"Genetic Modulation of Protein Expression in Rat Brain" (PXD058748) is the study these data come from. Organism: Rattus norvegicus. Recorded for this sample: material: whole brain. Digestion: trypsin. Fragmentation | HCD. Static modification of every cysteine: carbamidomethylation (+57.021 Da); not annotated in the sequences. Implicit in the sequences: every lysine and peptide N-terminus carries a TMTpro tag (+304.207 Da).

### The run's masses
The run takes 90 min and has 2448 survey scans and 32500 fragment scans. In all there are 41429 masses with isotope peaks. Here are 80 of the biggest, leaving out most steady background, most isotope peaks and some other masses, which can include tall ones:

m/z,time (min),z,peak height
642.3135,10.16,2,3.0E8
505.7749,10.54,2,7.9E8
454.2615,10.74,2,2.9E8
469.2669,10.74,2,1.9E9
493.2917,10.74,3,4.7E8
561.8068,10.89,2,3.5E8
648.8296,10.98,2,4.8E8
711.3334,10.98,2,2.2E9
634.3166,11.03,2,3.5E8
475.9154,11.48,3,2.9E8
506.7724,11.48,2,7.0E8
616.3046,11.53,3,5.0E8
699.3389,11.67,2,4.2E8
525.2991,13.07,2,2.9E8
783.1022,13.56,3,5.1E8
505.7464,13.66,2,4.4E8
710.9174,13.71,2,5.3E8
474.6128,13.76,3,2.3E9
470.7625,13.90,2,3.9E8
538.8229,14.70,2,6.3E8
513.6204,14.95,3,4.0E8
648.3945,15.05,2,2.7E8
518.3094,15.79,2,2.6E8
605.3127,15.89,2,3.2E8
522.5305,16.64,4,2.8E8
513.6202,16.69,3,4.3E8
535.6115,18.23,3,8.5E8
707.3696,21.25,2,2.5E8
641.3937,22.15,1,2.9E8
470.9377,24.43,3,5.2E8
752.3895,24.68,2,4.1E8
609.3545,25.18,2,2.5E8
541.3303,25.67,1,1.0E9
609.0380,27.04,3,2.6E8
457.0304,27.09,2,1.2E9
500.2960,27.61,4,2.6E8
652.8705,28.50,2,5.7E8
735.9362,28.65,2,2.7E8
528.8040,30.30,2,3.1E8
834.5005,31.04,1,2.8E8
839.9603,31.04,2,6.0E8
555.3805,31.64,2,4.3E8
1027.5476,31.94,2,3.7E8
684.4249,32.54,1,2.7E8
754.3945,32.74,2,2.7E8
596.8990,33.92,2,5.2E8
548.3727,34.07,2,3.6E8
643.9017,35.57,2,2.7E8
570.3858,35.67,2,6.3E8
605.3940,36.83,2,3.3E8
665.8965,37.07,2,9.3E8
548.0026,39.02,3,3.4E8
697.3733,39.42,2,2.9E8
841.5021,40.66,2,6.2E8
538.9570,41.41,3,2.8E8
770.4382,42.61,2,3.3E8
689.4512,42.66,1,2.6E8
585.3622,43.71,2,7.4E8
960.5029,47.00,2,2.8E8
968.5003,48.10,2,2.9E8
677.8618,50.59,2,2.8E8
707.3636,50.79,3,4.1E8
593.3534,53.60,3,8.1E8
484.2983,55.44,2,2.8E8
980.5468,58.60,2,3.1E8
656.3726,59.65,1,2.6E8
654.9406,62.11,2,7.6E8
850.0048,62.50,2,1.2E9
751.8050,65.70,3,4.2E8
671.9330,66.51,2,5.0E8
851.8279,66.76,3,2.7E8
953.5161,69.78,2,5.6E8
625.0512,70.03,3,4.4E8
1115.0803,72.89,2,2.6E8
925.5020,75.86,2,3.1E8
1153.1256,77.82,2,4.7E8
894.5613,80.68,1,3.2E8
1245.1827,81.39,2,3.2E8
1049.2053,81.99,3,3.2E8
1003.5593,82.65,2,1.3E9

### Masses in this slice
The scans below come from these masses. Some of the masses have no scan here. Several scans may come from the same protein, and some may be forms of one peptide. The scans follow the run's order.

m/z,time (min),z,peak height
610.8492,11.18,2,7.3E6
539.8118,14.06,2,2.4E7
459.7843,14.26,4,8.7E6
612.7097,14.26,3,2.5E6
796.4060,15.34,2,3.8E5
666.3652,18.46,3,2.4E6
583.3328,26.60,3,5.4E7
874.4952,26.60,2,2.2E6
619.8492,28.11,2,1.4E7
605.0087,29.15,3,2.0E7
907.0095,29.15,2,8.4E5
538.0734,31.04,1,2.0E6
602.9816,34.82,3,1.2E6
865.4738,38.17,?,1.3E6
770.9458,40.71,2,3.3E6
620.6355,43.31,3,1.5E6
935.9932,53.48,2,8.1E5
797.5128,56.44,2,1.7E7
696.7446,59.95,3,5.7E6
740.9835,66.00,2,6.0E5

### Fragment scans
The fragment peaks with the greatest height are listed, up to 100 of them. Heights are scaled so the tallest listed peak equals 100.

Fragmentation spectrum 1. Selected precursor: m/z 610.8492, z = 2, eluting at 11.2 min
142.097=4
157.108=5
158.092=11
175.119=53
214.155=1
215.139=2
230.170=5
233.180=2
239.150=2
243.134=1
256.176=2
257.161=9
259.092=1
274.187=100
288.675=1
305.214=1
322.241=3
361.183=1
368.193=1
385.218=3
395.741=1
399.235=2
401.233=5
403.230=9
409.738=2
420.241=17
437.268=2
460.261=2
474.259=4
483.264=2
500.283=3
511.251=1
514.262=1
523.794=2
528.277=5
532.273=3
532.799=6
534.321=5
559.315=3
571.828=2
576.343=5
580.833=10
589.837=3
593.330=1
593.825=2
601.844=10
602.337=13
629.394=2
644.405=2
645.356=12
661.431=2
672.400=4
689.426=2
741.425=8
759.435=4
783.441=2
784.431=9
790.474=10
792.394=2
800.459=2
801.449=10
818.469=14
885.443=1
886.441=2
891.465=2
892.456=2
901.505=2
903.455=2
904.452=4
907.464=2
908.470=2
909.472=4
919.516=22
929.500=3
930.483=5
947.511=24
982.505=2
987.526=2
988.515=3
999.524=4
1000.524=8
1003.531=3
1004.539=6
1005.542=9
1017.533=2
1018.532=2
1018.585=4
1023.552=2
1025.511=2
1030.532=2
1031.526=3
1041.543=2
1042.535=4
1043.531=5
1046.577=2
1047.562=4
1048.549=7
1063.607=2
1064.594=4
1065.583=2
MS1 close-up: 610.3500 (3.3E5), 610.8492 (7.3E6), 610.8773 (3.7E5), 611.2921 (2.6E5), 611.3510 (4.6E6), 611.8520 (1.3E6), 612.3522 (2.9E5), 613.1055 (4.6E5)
Ion assignments: {"y1-H2O": 157.108, "y1-NH3": 158.092, "y1": 175.119, "internal-LE-CO": 215.139, "internal-LE": 243.134, "y2-H2O": 256.176, "y2-NH3": 257.161, "internal-EE": 259.092, "y2": 274.187, "whole tag": 305.214, "y3-H2O": 385.218, "internal-RLE": 399.235, "y6 2+": 401.233, "y3": 403.230, "b4 2+": 409.738, "b1": 420.241, "b5 2+": 474.259, "y4-H2O": 514.262, "b6 2+": 523.794, "internal-RLEE": 528.277, "y4": 532.273, "b2-NH3": 559.315, "b2": 576.343, "precursor-H2O 2+": 601.844, "precursor-NH3 2+": 602.337, "y5": 645.356, "a3": 661.431, "b3-NH3": 672.400, "b3": 689.426, "y6-H2O": 783.441, "y6-NH3": 784.431, "a4": 790.474, "b4-H2O": 800.459, "b4": 818.469, "a5": 919.516, "b5-H2O": 929.500, "b5-NH3": 930.483, "b5": 947.511, "a6": 1018.585, "b6": 1046.577}
Candidate: DRLEEVR (prob. 99%)

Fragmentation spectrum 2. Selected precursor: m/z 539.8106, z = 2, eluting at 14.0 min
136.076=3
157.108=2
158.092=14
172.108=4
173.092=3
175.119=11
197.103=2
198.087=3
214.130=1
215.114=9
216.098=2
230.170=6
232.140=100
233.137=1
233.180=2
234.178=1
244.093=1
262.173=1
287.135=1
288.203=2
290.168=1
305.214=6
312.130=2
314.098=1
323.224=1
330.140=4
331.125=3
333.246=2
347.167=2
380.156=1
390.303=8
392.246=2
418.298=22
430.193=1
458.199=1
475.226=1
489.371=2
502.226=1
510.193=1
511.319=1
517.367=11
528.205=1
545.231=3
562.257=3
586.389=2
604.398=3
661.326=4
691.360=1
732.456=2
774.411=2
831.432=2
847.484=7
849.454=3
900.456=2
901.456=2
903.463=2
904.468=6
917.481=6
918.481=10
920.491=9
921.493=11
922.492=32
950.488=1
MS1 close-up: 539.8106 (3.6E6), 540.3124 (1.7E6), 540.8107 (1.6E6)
Ion assignments: {"y1-H2O": 157.108, "y1-NH3": 158.092, "y1": 175.119, "internal-SQ-H2O": 198.087, "y2-H2O": 214.130, "y2-NH3": 215.114, "internal-SQ": 216.098, "y2": 232.140, "internal-QD": 244.093, "whole tag": 305.214, "y3-NH3": 330.140, "internal-SQD": 331.125, "y3": 347.167, "a1": 390.303, "b1": 418.298, "internal-VSQD": 430.193, "y4-NH3": 458.199, "y4": 475.226, "a2": 489.371, "b2": 517.367, "y5-NH3": 545.231, "y5": 562.257, "b3-H2O": 586.389, "b3": 604.398, "y6": 661.326, "b4": 732.456, "b5": 847.484}
Candidate: LVSQDGR (prob. 99%)

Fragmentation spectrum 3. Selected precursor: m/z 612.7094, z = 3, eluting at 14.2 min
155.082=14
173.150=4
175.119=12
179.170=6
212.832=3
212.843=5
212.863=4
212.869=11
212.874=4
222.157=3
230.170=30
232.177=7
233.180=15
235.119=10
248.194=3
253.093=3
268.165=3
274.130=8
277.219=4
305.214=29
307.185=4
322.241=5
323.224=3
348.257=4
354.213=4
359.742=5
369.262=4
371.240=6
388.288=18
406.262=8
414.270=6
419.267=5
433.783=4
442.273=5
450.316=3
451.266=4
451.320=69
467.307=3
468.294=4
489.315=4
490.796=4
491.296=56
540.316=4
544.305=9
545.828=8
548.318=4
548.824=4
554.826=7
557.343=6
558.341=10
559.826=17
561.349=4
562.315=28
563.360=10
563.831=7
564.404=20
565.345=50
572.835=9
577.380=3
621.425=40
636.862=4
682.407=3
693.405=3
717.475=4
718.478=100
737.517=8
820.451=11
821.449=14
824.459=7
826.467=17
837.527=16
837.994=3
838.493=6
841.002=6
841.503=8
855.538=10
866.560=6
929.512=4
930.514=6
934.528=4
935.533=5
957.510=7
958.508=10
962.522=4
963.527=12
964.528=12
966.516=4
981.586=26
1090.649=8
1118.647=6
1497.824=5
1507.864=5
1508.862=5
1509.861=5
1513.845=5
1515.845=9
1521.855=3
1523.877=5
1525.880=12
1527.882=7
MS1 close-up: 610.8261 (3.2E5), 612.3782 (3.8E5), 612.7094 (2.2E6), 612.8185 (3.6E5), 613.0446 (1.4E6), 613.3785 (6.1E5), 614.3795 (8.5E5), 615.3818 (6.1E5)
Ion assignments: {"internal-PGI": 268.165, "whole tag": 305.214, "y4 2+": 359.742, "b1 2+": 369.262, "b2 2+": 433.783, "y1": 451.320, "b3 2+": 491.296, "b4 2+": 559.826, "y2": 564.404, "y3": 621.425, "b6 2+": 636.862, "b7 2+": 693.405, "y4": 718.478, "b1": 737.517, "y5": 855.538, "b2": 866.560, "b3": 981.586, "a4": 1090.649, "b4": 1118.647}
Candidate: KEDHPGIK (prob. 99%)

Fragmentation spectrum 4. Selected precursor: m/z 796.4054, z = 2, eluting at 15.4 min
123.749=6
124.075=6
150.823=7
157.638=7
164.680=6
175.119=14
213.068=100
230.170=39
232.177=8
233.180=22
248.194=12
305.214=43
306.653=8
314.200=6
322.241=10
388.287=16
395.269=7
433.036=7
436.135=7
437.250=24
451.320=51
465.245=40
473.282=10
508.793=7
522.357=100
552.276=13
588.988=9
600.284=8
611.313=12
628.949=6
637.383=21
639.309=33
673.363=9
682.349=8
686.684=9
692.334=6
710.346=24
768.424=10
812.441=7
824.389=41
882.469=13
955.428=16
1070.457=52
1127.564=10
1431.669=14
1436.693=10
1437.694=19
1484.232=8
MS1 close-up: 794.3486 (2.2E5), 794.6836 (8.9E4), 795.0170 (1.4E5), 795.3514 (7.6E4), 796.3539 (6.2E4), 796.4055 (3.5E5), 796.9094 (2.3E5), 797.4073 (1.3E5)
Ion assignments: {"whole tag": 305.214, "a1": 437.250, "y1": 451.320, "b1": 465.245, "y2": 522.357, "b2": 552.276, "a3": 611.313, "y3": 637.383, "b3": 639.309, "a4": 682.349, "b4-H2O": 692.334, "b4": 710.346, "y4": 768.424, "b5": 824.389, "y5": 882.469, "b6": 955.428, "b7": 1070.457, "y8": 1127.564}
Candidate: CSSANMDAK (prob. 99%)

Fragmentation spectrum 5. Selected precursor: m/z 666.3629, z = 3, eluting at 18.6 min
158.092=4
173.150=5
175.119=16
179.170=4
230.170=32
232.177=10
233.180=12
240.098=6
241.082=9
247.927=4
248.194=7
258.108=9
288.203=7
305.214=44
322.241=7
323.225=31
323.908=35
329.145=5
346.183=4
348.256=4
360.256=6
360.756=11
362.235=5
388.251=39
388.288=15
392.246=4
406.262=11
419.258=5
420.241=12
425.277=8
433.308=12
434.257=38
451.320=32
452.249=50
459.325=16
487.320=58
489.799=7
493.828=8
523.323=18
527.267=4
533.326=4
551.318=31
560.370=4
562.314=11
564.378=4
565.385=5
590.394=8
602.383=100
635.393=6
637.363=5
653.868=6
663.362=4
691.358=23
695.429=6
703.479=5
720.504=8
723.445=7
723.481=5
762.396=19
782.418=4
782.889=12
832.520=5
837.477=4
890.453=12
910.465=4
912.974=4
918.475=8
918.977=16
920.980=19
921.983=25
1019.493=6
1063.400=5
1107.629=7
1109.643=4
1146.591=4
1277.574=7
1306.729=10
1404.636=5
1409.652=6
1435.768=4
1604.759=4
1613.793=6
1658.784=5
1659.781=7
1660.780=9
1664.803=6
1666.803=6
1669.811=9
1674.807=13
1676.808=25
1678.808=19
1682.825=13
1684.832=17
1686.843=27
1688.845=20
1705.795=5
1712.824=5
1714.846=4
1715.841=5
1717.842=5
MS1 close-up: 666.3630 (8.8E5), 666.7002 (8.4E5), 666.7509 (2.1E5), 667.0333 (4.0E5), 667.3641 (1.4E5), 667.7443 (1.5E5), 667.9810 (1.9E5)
Ion assignments: {"whole tag": 305.214, "y3 2+": 360.756, "a1": 406.262, "y4 2+": 425.277, "y1-H2O": 433.308, "b1": 434.257, "y1": 451.320, "y5 2+": 489.799, "b2": 562.314, "y2-NH3": 590.394, "y8 2+": 653.868, "a3": 663.362, "b3": 691.358, "y3-NH3": 703.479, "y3": 720.504, "b4": 762.396, "y10 2+": 782.418, "y4-NH3": 832.520, "b5": 890.453, "b6": 1019.493, "y6": 1107.629, "b8": 1277.574, "y8": 1306.729, "y9": 1435.768}
Candidate: EQEAQEEELRK (prob. 99%)

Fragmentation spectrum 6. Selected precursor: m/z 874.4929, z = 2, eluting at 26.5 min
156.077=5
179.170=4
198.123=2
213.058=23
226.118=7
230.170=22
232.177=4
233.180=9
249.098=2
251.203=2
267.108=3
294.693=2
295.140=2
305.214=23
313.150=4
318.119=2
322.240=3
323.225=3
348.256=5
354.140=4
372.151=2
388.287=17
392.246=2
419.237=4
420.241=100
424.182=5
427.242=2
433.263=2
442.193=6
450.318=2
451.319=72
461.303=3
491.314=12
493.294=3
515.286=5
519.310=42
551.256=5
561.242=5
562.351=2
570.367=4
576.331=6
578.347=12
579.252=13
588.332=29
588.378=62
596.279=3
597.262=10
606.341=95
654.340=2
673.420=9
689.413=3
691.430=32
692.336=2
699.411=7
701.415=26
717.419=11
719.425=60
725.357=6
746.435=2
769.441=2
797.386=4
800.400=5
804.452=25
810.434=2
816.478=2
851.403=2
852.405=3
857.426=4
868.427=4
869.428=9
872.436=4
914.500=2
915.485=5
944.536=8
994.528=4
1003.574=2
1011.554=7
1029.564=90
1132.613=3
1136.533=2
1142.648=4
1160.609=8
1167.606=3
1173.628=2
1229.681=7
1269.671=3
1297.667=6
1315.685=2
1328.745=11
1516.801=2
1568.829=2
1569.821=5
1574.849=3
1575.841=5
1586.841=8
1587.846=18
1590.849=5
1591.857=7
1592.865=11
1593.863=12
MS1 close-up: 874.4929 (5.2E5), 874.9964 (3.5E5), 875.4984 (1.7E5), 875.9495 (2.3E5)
Ion assignments: {"internal-PQ-CO": 198.123, "internal-PQ": 226.118, "internal-EH-H2O": 249.098, "internal-EH": 267.108, "internal-PQS-H2O": 295.140, "whole tag": 305.214, "internal-PQS": 313.150, "internal-SEH": 354.140, "a1": 392.246, "b1": 420.241, "internal-PQSE": 442.193, "y1": 451.319, "a2": 491.314, "y6 2+": 515.286, "b2": 519.310, "y2-H2O": 570.367, "a3": 578.347, "internal-PQSEH": 579.252, "b3-H2O": 588.332, "y2": 588.378, "b3": 606.341, "a4": 691.430, "y3-H2O": 699.411, "b4-H2O": 701.415, "y3": 717.419, "b4": 719.425, "y4": 804.452, "b5": 816.478, "y5-H2O": 914.500, "y5-NH3": 915.485, "b6": 944.536, "y6-H2O": 1011.554, "y6": 1029.564, "a8": 1132.613, "y7": 1142.648, "b8": 1160.609, "y8": 1229.681, "a9": 1269.671, "b9": 1297.667, "y9": 1328.745}
Candidate: DVSLPQSEHK (prob. 99%)

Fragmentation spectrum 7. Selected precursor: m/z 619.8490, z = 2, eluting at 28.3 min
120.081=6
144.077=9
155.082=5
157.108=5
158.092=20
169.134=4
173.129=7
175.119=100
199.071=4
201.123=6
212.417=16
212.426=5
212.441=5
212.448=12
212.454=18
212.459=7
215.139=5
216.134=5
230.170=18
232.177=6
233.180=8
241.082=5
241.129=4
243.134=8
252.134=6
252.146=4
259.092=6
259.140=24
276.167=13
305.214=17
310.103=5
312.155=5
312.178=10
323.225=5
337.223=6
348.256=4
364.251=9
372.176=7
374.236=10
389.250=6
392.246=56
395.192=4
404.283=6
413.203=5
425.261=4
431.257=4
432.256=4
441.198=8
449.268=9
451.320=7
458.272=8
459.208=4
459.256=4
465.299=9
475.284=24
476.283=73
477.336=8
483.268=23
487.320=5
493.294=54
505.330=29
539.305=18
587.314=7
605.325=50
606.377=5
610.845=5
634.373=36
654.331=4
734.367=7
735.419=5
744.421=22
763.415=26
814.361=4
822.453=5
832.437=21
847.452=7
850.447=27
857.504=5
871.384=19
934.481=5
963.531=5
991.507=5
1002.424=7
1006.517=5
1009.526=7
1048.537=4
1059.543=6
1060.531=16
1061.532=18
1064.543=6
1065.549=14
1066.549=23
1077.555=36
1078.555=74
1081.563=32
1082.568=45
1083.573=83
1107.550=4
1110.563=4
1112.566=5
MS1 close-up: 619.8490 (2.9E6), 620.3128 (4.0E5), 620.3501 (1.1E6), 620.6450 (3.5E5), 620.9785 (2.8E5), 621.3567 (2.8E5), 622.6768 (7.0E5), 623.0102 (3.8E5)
Ion assignments: {"y1-H2O": 157.108, "y1-NH3": 158.092, "y1": 175.119, "y2-NH3": 259.140, "y2": 276.167, "whole tag": 305.214, "a1": 364.251, "internal-LEE": 372.176, "y3": 389.250, "b1": 392.246, "y4-H2O": 458.272, "internal-LEES": 459.208, "y4-NH3": 459.256, "y4": 476.283, "a2": 477.336, "b2-H2O": 487.320, "b2": 505.330, "y5-H2O": 587.314, "y5": 605.325, "a3": 606.377, "precursor-H2O 2+": 610.845, "b3": 634.373, "y6": 734.367, "a4": 735.419, "b4": 763.415, "a5": 822.453, "b5-H2O": 832.437, "y7": 847.452, "b5": 850.447, "b6": 963.531}
Candidate: SLEESITR (prob. 99%)

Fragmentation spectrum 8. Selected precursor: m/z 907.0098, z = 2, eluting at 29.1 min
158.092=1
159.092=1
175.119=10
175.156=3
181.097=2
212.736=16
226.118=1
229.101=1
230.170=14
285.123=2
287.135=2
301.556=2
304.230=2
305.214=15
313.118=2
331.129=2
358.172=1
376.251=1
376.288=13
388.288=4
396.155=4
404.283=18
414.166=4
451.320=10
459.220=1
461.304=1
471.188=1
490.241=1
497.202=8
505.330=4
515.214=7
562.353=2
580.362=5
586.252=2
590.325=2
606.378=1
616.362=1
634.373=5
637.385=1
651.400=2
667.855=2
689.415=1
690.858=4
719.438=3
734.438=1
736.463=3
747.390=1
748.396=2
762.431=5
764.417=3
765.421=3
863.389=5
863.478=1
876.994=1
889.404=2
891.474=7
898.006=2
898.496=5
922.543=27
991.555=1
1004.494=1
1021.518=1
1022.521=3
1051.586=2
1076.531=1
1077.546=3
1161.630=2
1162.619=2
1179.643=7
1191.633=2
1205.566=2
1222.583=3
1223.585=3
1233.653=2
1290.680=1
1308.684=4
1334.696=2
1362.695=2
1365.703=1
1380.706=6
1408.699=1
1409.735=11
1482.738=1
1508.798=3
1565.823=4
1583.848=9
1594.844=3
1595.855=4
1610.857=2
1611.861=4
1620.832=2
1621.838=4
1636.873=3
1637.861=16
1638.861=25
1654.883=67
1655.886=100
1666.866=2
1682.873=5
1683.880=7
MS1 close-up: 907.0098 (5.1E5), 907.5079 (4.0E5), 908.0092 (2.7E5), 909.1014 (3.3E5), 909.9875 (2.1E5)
Ion assignments: {"immonium W": 159.092, "whole tag": 305.214, "a1": 376.288, "b1": 404.283, "y1": 451.320, "b2": 505.330, "y2-H2O": 562.353, "y2": 580.362, "y6 2+": 590.325, "a3": 606.378, "b3-H2O": 616.362, "b3": 634.373, "y3-NH3": 719.438, "a4": 734.438, "y3": 736.463, "b4": 762.431, "a5": 863.478, "b5": 891.474, "precursor-H2O 2+": 898.006, "precursor-NH3 2+": 898.496, "y4": 922.543, "y5": 1051.586, "b6": 1077.546, "y6-H2O": 1161.630, "y6-NH3": 1162.619, "y6": 1179.643, "b7": 1233.653, "y7-H2O": 1290.680, "y7": 1308.684, "a8": 1334.696, "b8": 1362.695, "y8": 1409.735}
Candidate: VTEQEWREK (prob. 99%)

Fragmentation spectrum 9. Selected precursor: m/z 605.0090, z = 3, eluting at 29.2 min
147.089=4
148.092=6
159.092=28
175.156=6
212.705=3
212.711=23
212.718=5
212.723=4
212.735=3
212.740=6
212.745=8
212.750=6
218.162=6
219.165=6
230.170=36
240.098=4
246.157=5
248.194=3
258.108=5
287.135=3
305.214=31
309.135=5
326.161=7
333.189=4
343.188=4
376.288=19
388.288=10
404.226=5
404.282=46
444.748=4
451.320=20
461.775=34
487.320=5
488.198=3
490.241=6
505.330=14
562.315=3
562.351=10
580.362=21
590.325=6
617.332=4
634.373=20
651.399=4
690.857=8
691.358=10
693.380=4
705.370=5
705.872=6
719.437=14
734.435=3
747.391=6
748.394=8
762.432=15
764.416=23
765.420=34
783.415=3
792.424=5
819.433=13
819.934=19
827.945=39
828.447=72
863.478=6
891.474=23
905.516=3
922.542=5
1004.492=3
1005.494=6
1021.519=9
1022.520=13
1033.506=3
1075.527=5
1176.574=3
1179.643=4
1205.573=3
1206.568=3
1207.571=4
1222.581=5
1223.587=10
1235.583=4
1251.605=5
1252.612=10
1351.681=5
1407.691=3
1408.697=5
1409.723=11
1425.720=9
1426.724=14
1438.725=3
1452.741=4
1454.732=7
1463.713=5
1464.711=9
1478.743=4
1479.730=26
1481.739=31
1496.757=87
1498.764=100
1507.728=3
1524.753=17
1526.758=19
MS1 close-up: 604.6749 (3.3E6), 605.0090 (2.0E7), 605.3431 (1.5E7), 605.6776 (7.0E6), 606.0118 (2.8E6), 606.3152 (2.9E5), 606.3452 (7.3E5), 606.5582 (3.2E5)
The same neutral mass as scan 8, at another charge and at about the same time. Shared peaks include scan 8's b4, b5, y1, y2, y4, y6, y6 2+ and y8.
Ion assignments: {"immonium W": 159.092, "whole tag": 305.214, "a1": 376.288, "b1": 404.282, "y1": 451.320, "y4 2+": 461.775, "b2-H2O": 487.320, "internal-TEQE": 488.198, "b2": 505.330, "y2-H2O": 562.351, "y2": 580.362, "y6 2+": 590.325, "b7 2+": 617.332, "b3": 634.373, "y8 2+": 705.370, "y8 2+ isotope": 705.872, "y3-NH3": 719.437, "a4": 734.435, "b4": 762.432, "a5": 863.478, "b5": 891.474, "y4-NH3": 905.516, "y4": 922.542, "y6": 1179.643, "y8": 1409.723}
Candidate: VTEQEWREK (prob. 99%)

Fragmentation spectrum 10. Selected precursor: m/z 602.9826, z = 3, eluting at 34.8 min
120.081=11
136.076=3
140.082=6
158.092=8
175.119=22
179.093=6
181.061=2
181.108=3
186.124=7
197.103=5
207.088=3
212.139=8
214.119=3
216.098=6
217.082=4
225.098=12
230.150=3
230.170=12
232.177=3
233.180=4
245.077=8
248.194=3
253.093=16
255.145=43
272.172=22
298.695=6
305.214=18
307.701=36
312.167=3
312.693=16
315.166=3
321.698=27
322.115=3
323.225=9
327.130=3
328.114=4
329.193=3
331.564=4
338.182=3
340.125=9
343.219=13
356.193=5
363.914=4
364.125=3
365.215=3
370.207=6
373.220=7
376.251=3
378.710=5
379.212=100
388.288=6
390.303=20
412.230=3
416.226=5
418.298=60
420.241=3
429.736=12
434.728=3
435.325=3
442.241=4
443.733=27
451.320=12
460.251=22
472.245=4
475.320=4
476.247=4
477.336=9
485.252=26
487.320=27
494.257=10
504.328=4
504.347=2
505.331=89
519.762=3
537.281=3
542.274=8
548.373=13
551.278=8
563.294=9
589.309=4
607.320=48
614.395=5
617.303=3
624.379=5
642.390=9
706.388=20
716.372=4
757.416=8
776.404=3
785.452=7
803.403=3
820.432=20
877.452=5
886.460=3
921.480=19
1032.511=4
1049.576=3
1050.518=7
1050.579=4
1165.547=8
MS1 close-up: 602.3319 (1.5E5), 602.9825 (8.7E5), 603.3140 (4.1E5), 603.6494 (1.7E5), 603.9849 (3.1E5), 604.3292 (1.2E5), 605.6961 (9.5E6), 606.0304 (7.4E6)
Ion assignments: {"immonium F": 120.081, "y1-NH3": 158.092, "y1": 175.119, "internal-NV-CO": 186.124, "internal-SH-CO": 197.103, "internal-SH-H2O": 207.088, "internal-NV": 214.119, "internal-TN": 216.098, "internal-DE-CO": 217.082, "internal-SH": 225.098, "internal-DE": 245.077, "internal-HD": 253.093, "y2-NH3": 255.145, "y2": 272.172, "whole tag": 305.214, "b3-H2O 2+": 312.693, "internal-TNV": 315.166, "b3 2+": 321.698, "internal-SHD-H2O": 322.115, "internal-SHD": 340.125, "y3-NH3": 356.193, "b4-H2O 2+": 370.207, "y3": 373.220, "b4 2+": 379.212, "a1": 390.303, "b1": 418.298, "b5-H2O 2+": 434.728, "y4-H2O": 442.241, "b5 2+": 443.733, "y4": 460.251, "a2": 477.336, "b6-H2O 2+": 485.252, "b2-H2O": 487.320, "b6 2+": 494.257, "b2": 505.331, "b7-H2O 2+": 542.274, "b7 2+": 551.278, "y5-H2O": 589.309, "y5": 607.320, "a3": 614.395, "b3-H2O": 624.379, "b3": 642.390, "y6": 706.388, "b4": 757.416, "y7-NH3": 803.403, "y7": 820.432, "b5": 886.460, "y8": 921.480, "y9-H2O": 1032.511, "y9": 1050.518, "y10": 1165.547}
Candidate: LSHDETNVFSTPR (prob. 99%)

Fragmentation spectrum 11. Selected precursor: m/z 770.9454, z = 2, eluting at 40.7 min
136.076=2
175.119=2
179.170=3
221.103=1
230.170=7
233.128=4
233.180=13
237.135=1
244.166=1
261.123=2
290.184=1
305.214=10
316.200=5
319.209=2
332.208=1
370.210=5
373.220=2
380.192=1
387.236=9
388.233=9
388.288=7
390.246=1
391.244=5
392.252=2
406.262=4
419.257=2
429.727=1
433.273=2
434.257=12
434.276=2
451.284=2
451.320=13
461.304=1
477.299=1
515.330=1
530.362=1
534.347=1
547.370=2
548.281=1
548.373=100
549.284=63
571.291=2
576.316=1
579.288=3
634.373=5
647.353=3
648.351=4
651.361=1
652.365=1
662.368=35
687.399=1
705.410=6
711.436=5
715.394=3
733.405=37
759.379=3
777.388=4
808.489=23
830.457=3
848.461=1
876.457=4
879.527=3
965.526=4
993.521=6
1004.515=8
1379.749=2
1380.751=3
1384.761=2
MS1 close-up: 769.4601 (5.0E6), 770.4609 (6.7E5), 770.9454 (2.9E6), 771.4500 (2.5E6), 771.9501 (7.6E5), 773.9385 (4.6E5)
Ion assignments: {"immonium Y": 136.076, "internal-PY-CO": 233.128, "internal-PY": 261.123, "whole tag": 305.214, "a1": 406.262, "b1": 434.257, "y1": 451.320, "y2-H2O": 530.362, "y2": 548.373, "b2": 549.284, "a3": 634.373, "b3": 662.368, "a4": 705.410, "y3": 711.436, "b4-H2O": 715.394, "b4": 733.405, "y4": 808.489, "b5": 830.457, "y5": 879.527, "a6": 965.526, "b6": 993.521}
Candidate: EDLAPYPK (prob. 99%)

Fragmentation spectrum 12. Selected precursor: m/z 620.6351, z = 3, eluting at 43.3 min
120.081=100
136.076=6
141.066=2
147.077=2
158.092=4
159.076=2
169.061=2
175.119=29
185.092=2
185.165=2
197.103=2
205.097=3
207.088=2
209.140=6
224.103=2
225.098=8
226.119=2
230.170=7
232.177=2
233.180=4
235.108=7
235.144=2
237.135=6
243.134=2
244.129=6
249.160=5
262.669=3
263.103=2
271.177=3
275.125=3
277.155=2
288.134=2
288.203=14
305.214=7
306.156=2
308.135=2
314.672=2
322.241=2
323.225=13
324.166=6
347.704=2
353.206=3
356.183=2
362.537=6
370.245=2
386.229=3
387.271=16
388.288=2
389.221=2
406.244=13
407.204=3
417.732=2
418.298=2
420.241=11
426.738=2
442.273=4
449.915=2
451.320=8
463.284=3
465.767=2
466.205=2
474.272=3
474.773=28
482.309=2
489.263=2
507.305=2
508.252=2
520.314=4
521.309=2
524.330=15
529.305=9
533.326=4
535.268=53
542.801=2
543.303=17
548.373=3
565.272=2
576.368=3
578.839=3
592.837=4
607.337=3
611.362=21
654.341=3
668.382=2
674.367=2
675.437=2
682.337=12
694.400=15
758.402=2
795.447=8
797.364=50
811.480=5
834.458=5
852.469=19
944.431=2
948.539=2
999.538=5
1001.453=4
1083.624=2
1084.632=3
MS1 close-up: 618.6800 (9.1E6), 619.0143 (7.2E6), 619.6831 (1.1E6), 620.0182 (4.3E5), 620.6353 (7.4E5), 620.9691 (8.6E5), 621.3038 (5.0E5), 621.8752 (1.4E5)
Ion assignments: {"immonium F": 120.081, "internal-GT-H2O": 141.066, "y1-NH3": 158.092, "internal-GT": 159.076, "y1": 175.119, "internal-SH-CO": 197.103, "internal-FG": 205.097, "internal-SH-H2O": 207.088, "internal-HV-CO": 209.140, "internal-SH": 225.098, "internal-DF-CO": 235.108, "internal-HV": 237.135, "y4 2+": 262.669, "internal-DF": 263.103, "y2-NH3": 271.177, "y2": 288.203, "whole tag": 305.214, "internal-SHV-H2O": 306.156, "internal-SHV": 324.166, "y3-NH3": 370.245, "y3": 387.271, "b1": 420.241, "y4-NH3": 507.305, "y4": 524.330, "b2": 535.268, "y5": 611.362, "a3": 654.341, "b3": 682.337, "y6-CH4SO": 694.400, "y6": 758.402, "y7-CH4SO": 795.447, "b4": 797.364, "y8-CH4SO": 852.469, "b5": 944.431, "y9-CH4SO": 999.538, "b6": 1001.453}
Candidate: DDFDFGTM[Oxidation]SHVIR (prob. 99%)

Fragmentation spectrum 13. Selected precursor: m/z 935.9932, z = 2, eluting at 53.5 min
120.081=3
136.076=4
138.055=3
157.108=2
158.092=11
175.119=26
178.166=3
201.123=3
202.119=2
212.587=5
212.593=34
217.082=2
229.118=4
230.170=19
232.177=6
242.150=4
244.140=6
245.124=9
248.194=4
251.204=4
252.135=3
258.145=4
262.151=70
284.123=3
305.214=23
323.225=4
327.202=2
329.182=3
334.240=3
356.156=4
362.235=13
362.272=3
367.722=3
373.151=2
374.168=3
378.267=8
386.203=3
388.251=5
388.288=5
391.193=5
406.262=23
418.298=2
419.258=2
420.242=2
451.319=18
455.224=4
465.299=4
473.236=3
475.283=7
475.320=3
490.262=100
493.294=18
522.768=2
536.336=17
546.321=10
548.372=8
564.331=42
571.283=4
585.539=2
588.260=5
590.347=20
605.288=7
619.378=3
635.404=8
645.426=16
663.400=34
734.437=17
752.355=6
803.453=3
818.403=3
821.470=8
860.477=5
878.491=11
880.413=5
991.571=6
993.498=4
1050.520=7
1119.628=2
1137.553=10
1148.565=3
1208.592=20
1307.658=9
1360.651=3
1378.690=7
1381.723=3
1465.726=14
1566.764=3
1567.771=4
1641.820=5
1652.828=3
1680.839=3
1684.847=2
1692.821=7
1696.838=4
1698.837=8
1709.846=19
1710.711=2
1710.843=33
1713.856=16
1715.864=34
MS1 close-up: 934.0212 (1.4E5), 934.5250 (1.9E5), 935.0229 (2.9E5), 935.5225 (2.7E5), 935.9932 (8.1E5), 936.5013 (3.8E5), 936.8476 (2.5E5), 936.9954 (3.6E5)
Ion assignments: {"immonium F": 120.081, "y1-H2O": 157.108, "y1-NH3": 158.092, "y1": 175.119, "internal-VE-CO": 201.123, "internal-ES": 217.082, "internal-VE": 229.118, "internal-LQ": 242.150, "y2-H2O": 244.140, "y2-NH3": 245.124, "internal-SAV": 258.145, "y2": 262.151, "whole tag": 305.214, "internal-SAVA": 329.182, "y3-NH3": 374.168, "a1": 378.267, "internal-SGLQ": 386.203, "y3": 391.193, "b1": 406.262, "a2": 465.299, "y4-NH3": 473.236, "b2-H2O": 475.283, "y4": 490.262, "b2": 493.294, "a3": 536.336, "b3-H2O": 546.321, "b3": 564.331, "y5-NH3": 588.260, "y5": 605.288, "a4": 635.404, "b4": 663.400, "b5": 734.437, "y6": 752.355, "b6-H2O": 803.453, "b6": 821.470, "b7-H2O": 860.477, "b7": 878.491, "y7": 880.413, "b8": 991.571, "y8": 993.498, "y9": 1050.520, "b9": 1119.628, "y10": 1137.553, "y11": 1208.592, "y12": 1307.658, "y13": 1378.690, "b11": 1381.723, "y14": 1465.726}
Candidate: TSAVASGLQFDVESR (prob. 99%)

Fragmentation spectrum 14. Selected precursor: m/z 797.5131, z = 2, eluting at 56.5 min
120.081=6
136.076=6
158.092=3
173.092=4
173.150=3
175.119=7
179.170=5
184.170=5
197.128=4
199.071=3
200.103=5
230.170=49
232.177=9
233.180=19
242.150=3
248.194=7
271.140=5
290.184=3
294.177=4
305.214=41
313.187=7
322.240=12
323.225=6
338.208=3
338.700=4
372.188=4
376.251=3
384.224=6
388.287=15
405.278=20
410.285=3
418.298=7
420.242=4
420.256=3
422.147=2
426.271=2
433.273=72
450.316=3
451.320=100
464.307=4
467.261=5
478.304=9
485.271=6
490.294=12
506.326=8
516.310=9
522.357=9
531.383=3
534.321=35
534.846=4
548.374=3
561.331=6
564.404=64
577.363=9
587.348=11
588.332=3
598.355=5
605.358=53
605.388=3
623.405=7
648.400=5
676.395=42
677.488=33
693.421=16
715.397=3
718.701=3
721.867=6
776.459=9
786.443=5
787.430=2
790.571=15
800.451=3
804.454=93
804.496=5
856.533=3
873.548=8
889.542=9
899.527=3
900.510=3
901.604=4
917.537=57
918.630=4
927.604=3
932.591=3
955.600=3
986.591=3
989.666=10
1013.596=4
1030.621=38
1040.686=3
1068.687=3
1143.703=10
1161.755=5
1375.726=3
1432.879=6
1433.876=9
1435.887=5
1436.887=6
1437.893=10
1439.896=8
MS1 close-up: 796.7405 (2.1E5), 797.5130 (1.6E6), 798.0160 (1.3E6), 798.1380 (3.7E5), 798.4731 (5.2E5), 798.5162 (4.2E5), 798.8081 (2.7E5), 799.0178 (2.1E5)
Ion assignments: {"internal-TA": 173.092, "internal-AQ": 200.103, "internal-QL": 242.150, "internal-AAQ": 271.140, "whole tag": 305.214, "internal-AQL": 313.187, "internal-TAAQ": 372.188, "internal-AAQL": 384.224, "a1": 405.278, "internal-AQLI": 426.271, "b1": 433.273, "y1": 451.320, "a2": 506.326, "b2-H2O": 516.310, "b2": 534.321, "y2": 564.404, "a3": 577.363, "b3-H2O": 587.348, "b3-NH3": 588.332, "b3": 605.358, "a4": 648.400, "b4": 676.395, "y3": 677.488, "a5": 776.459, "b5-H2O": 786.443, "b5-NH3": 787.430, "y4": 790.571, "b5": 804.454, "a6": 889.542, "b6-H2O": 899.527, "b6-NH3": 900.510, "y5-NH3": 901.604, "b6": 917.537, "y5": 918.630, "y6": 989.666, "b7-NH3": 1013.596, "b7": 1030.621, "b8": 1143.703, "y8": 1161.755}
Candidate: QTAAQLILK (prob. 99%)

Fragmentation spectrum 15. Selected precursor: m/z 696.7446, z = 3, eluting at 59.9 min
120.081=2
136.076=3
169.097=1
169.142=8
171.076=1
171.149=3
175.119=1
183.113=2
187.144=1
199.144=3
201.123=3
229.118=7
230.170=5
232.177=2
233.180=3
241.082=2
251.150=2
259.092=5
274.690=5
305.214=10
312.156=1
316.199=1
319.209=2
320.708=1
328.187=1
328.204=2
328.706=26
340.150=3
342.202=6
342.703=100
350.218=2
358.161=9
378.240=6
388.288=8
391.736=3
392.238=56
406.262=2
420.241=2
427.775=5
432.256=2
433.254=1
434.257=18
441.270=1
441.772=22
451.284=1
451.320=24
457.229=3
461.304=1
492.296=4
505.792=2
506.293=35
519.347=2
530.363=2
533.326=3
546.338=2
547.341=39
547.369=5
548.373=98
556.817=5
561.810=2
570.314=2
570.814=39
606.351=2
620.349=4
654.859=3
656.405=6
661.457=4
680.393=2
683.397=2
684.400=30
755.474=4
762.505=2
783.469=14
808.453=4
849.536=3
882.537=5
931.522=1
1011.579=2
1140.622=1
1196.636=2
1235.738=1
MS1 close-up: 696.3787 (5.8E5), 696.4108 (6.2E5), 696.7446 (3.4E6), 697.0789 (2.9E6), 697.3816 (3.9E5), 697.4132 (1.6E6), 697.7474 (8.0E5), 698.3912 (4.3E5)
Ion assignments: {"internal-VV-CO": 171.149, "internal-VV": 199.144, "internal-VE-CO": 201.123, "internal-VE": 229.118, "internal-EE-H2O": 241.082, "internal-LH": 251.150, "internal-EE": 259.092, "y2 2+": 274.690, "whole tag": 305.214, "internal-VVE": 328.187, "internal-VEE-H2O": 340.150, "b3 2+": 342.703, "internal-LHV": 350.218, "internal-VEE": 358.161, "b4 2+": 392.238, "a1": 406.262, "b1": 434.257, "b5 2+": 441.772, "y1": 451.320, "internal-VVEE": 457.229, "b6 2+": 506.293, "a2": 519.347, "y2-H2O": 530.363, "b2": 547.341, "y2": 548.373, "b7-H2O 2+": 561.810, "b7 2+": 570.814, "b8 2+": 620.349, "b9-H2O 2+": 654.859, "a3": 656.405, "y3": 661.457, "b3": 684.400, "a4": 755.474, "y4": 762.505, "b4": 783.469, "y5": 849.536, "b5": 882.537, "b6": 1011.579, "b7": 1140.622}
Candidate: ELHVVEEVSTLPK (prob. 99%)

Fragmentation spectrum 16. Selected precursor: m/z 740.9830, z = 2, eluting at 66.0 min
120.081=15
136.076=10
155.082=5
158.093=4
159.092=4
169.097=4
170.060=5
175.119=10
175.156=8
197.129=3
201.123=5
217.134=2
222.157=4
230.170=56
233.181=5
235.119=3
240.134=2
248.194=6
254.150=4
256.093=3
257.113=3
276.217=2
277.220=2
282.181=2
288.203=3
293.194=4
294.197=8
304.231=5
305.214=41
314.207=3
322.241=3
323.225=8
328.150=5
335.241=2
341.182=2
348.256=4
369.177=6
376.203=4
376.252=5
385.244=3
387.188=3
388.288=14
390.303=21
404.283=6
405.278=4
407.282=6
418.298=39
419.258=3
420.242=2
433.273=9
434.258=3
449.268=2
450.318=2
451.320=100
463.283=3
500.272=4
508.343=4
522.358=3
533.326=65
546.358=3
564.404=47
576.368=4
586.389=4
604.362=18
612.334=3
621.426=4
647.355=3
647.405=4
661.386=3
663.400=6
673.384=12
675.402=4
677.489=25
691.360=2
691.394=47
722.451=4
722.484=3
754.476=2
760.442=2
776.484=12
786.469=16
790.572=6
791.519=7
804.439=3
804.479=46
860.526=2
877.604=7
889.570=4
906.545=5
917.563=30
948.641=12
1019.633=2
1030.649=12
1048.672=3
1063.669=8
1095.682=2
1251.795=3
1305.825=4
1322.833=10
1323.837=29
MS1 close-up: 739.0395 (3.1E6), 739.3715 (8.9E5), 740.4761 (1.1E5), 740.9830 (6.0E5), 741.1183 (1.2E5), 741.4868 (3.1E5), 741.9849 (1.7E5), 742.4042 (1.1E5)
Ion assignments: {"internal-SL": 201.123, "whole tag": 305.214, "internal-SLI": 314.207, "internal-ASLI": 385.244, "internal-DASL": 387.188, "a1": 390.303, "b1": 418.298, "y1": 451.320, "b2": 533.326, "y2": 564.404, "a3": 576.368, "b3": 604.362, "a4": 663.400, "b4-H2O": 673.384, "y3": 677.489, "b4": 691.394, "a5": 776.484, "b5-H2O": 786.469, "y4": 790.572, "b5": 804.479, "y5": 877.604, "a6": 889.570, "b6": 917.563, "y6": 948.641, "b7": 1030.649, "y7": 1063.669}
Candidate: LDASLIIK (prob. 99%)

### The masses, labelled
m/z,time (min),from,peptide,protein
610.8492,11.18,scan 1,DRLEEVR,Apoe
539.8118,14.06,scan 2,LVSQDGR,Ncl
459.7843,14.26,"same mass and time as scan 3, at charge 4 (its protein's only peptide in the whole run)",KEDHPGIK,Gsto1 (rests on one peptide)
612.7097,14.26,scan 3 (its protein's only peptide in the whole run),KEDHPGIK,Gsto1 (rests on one peptide)
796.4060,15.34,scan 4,CSSANMDAK,Sugp2
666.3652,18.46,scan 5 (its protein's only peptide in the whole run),EQEAQEEELRK,Lmo7 (rests on one peptide)
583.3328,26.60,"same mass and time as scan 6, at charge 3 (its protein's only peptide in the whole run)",DVSLPQSEHK,Gdap1l1 (rests on one peptide)
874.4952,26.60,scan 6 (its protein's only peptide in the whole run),DVSLPQSEHK,Gdap1l1 (rests on one peptide)
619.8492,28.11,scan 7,SLEESITR,Palm
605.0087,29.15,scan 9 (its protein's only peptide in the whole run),VTEQEWREK,Cltb (rests on one peptide)
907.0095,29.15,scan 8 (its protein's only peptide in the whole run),VTEQEWREK,Cltb (rests on one peptide)
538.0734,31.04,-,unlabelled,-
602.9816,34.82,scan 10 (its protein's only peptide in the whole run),LSHDETNVFSTPR,Gpr162 (rests on one peptide)
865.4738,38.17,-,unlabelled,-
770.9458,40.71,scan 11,EDLAPYPK,a variant or close relative of Pqbp1
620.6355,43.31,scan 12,DDFDFGTM[Oxidation]SHVIR,Nnt
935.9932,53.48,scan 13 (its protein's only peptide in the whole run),TSAVASGLQFDVESR,Wdfy2 (rests on one peptide)
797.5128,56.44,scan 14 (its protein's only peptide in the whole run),QTAAQLILK,Macroh2a1 (rests on one peptide)
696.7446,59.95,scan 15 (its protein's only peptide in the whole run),ELHVVEEVSTLPK,Pdzd8 (rests on one peptide)
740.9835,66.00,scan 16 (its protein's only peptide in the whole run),LDASLIIK,Hapln2 (rests on one peptide)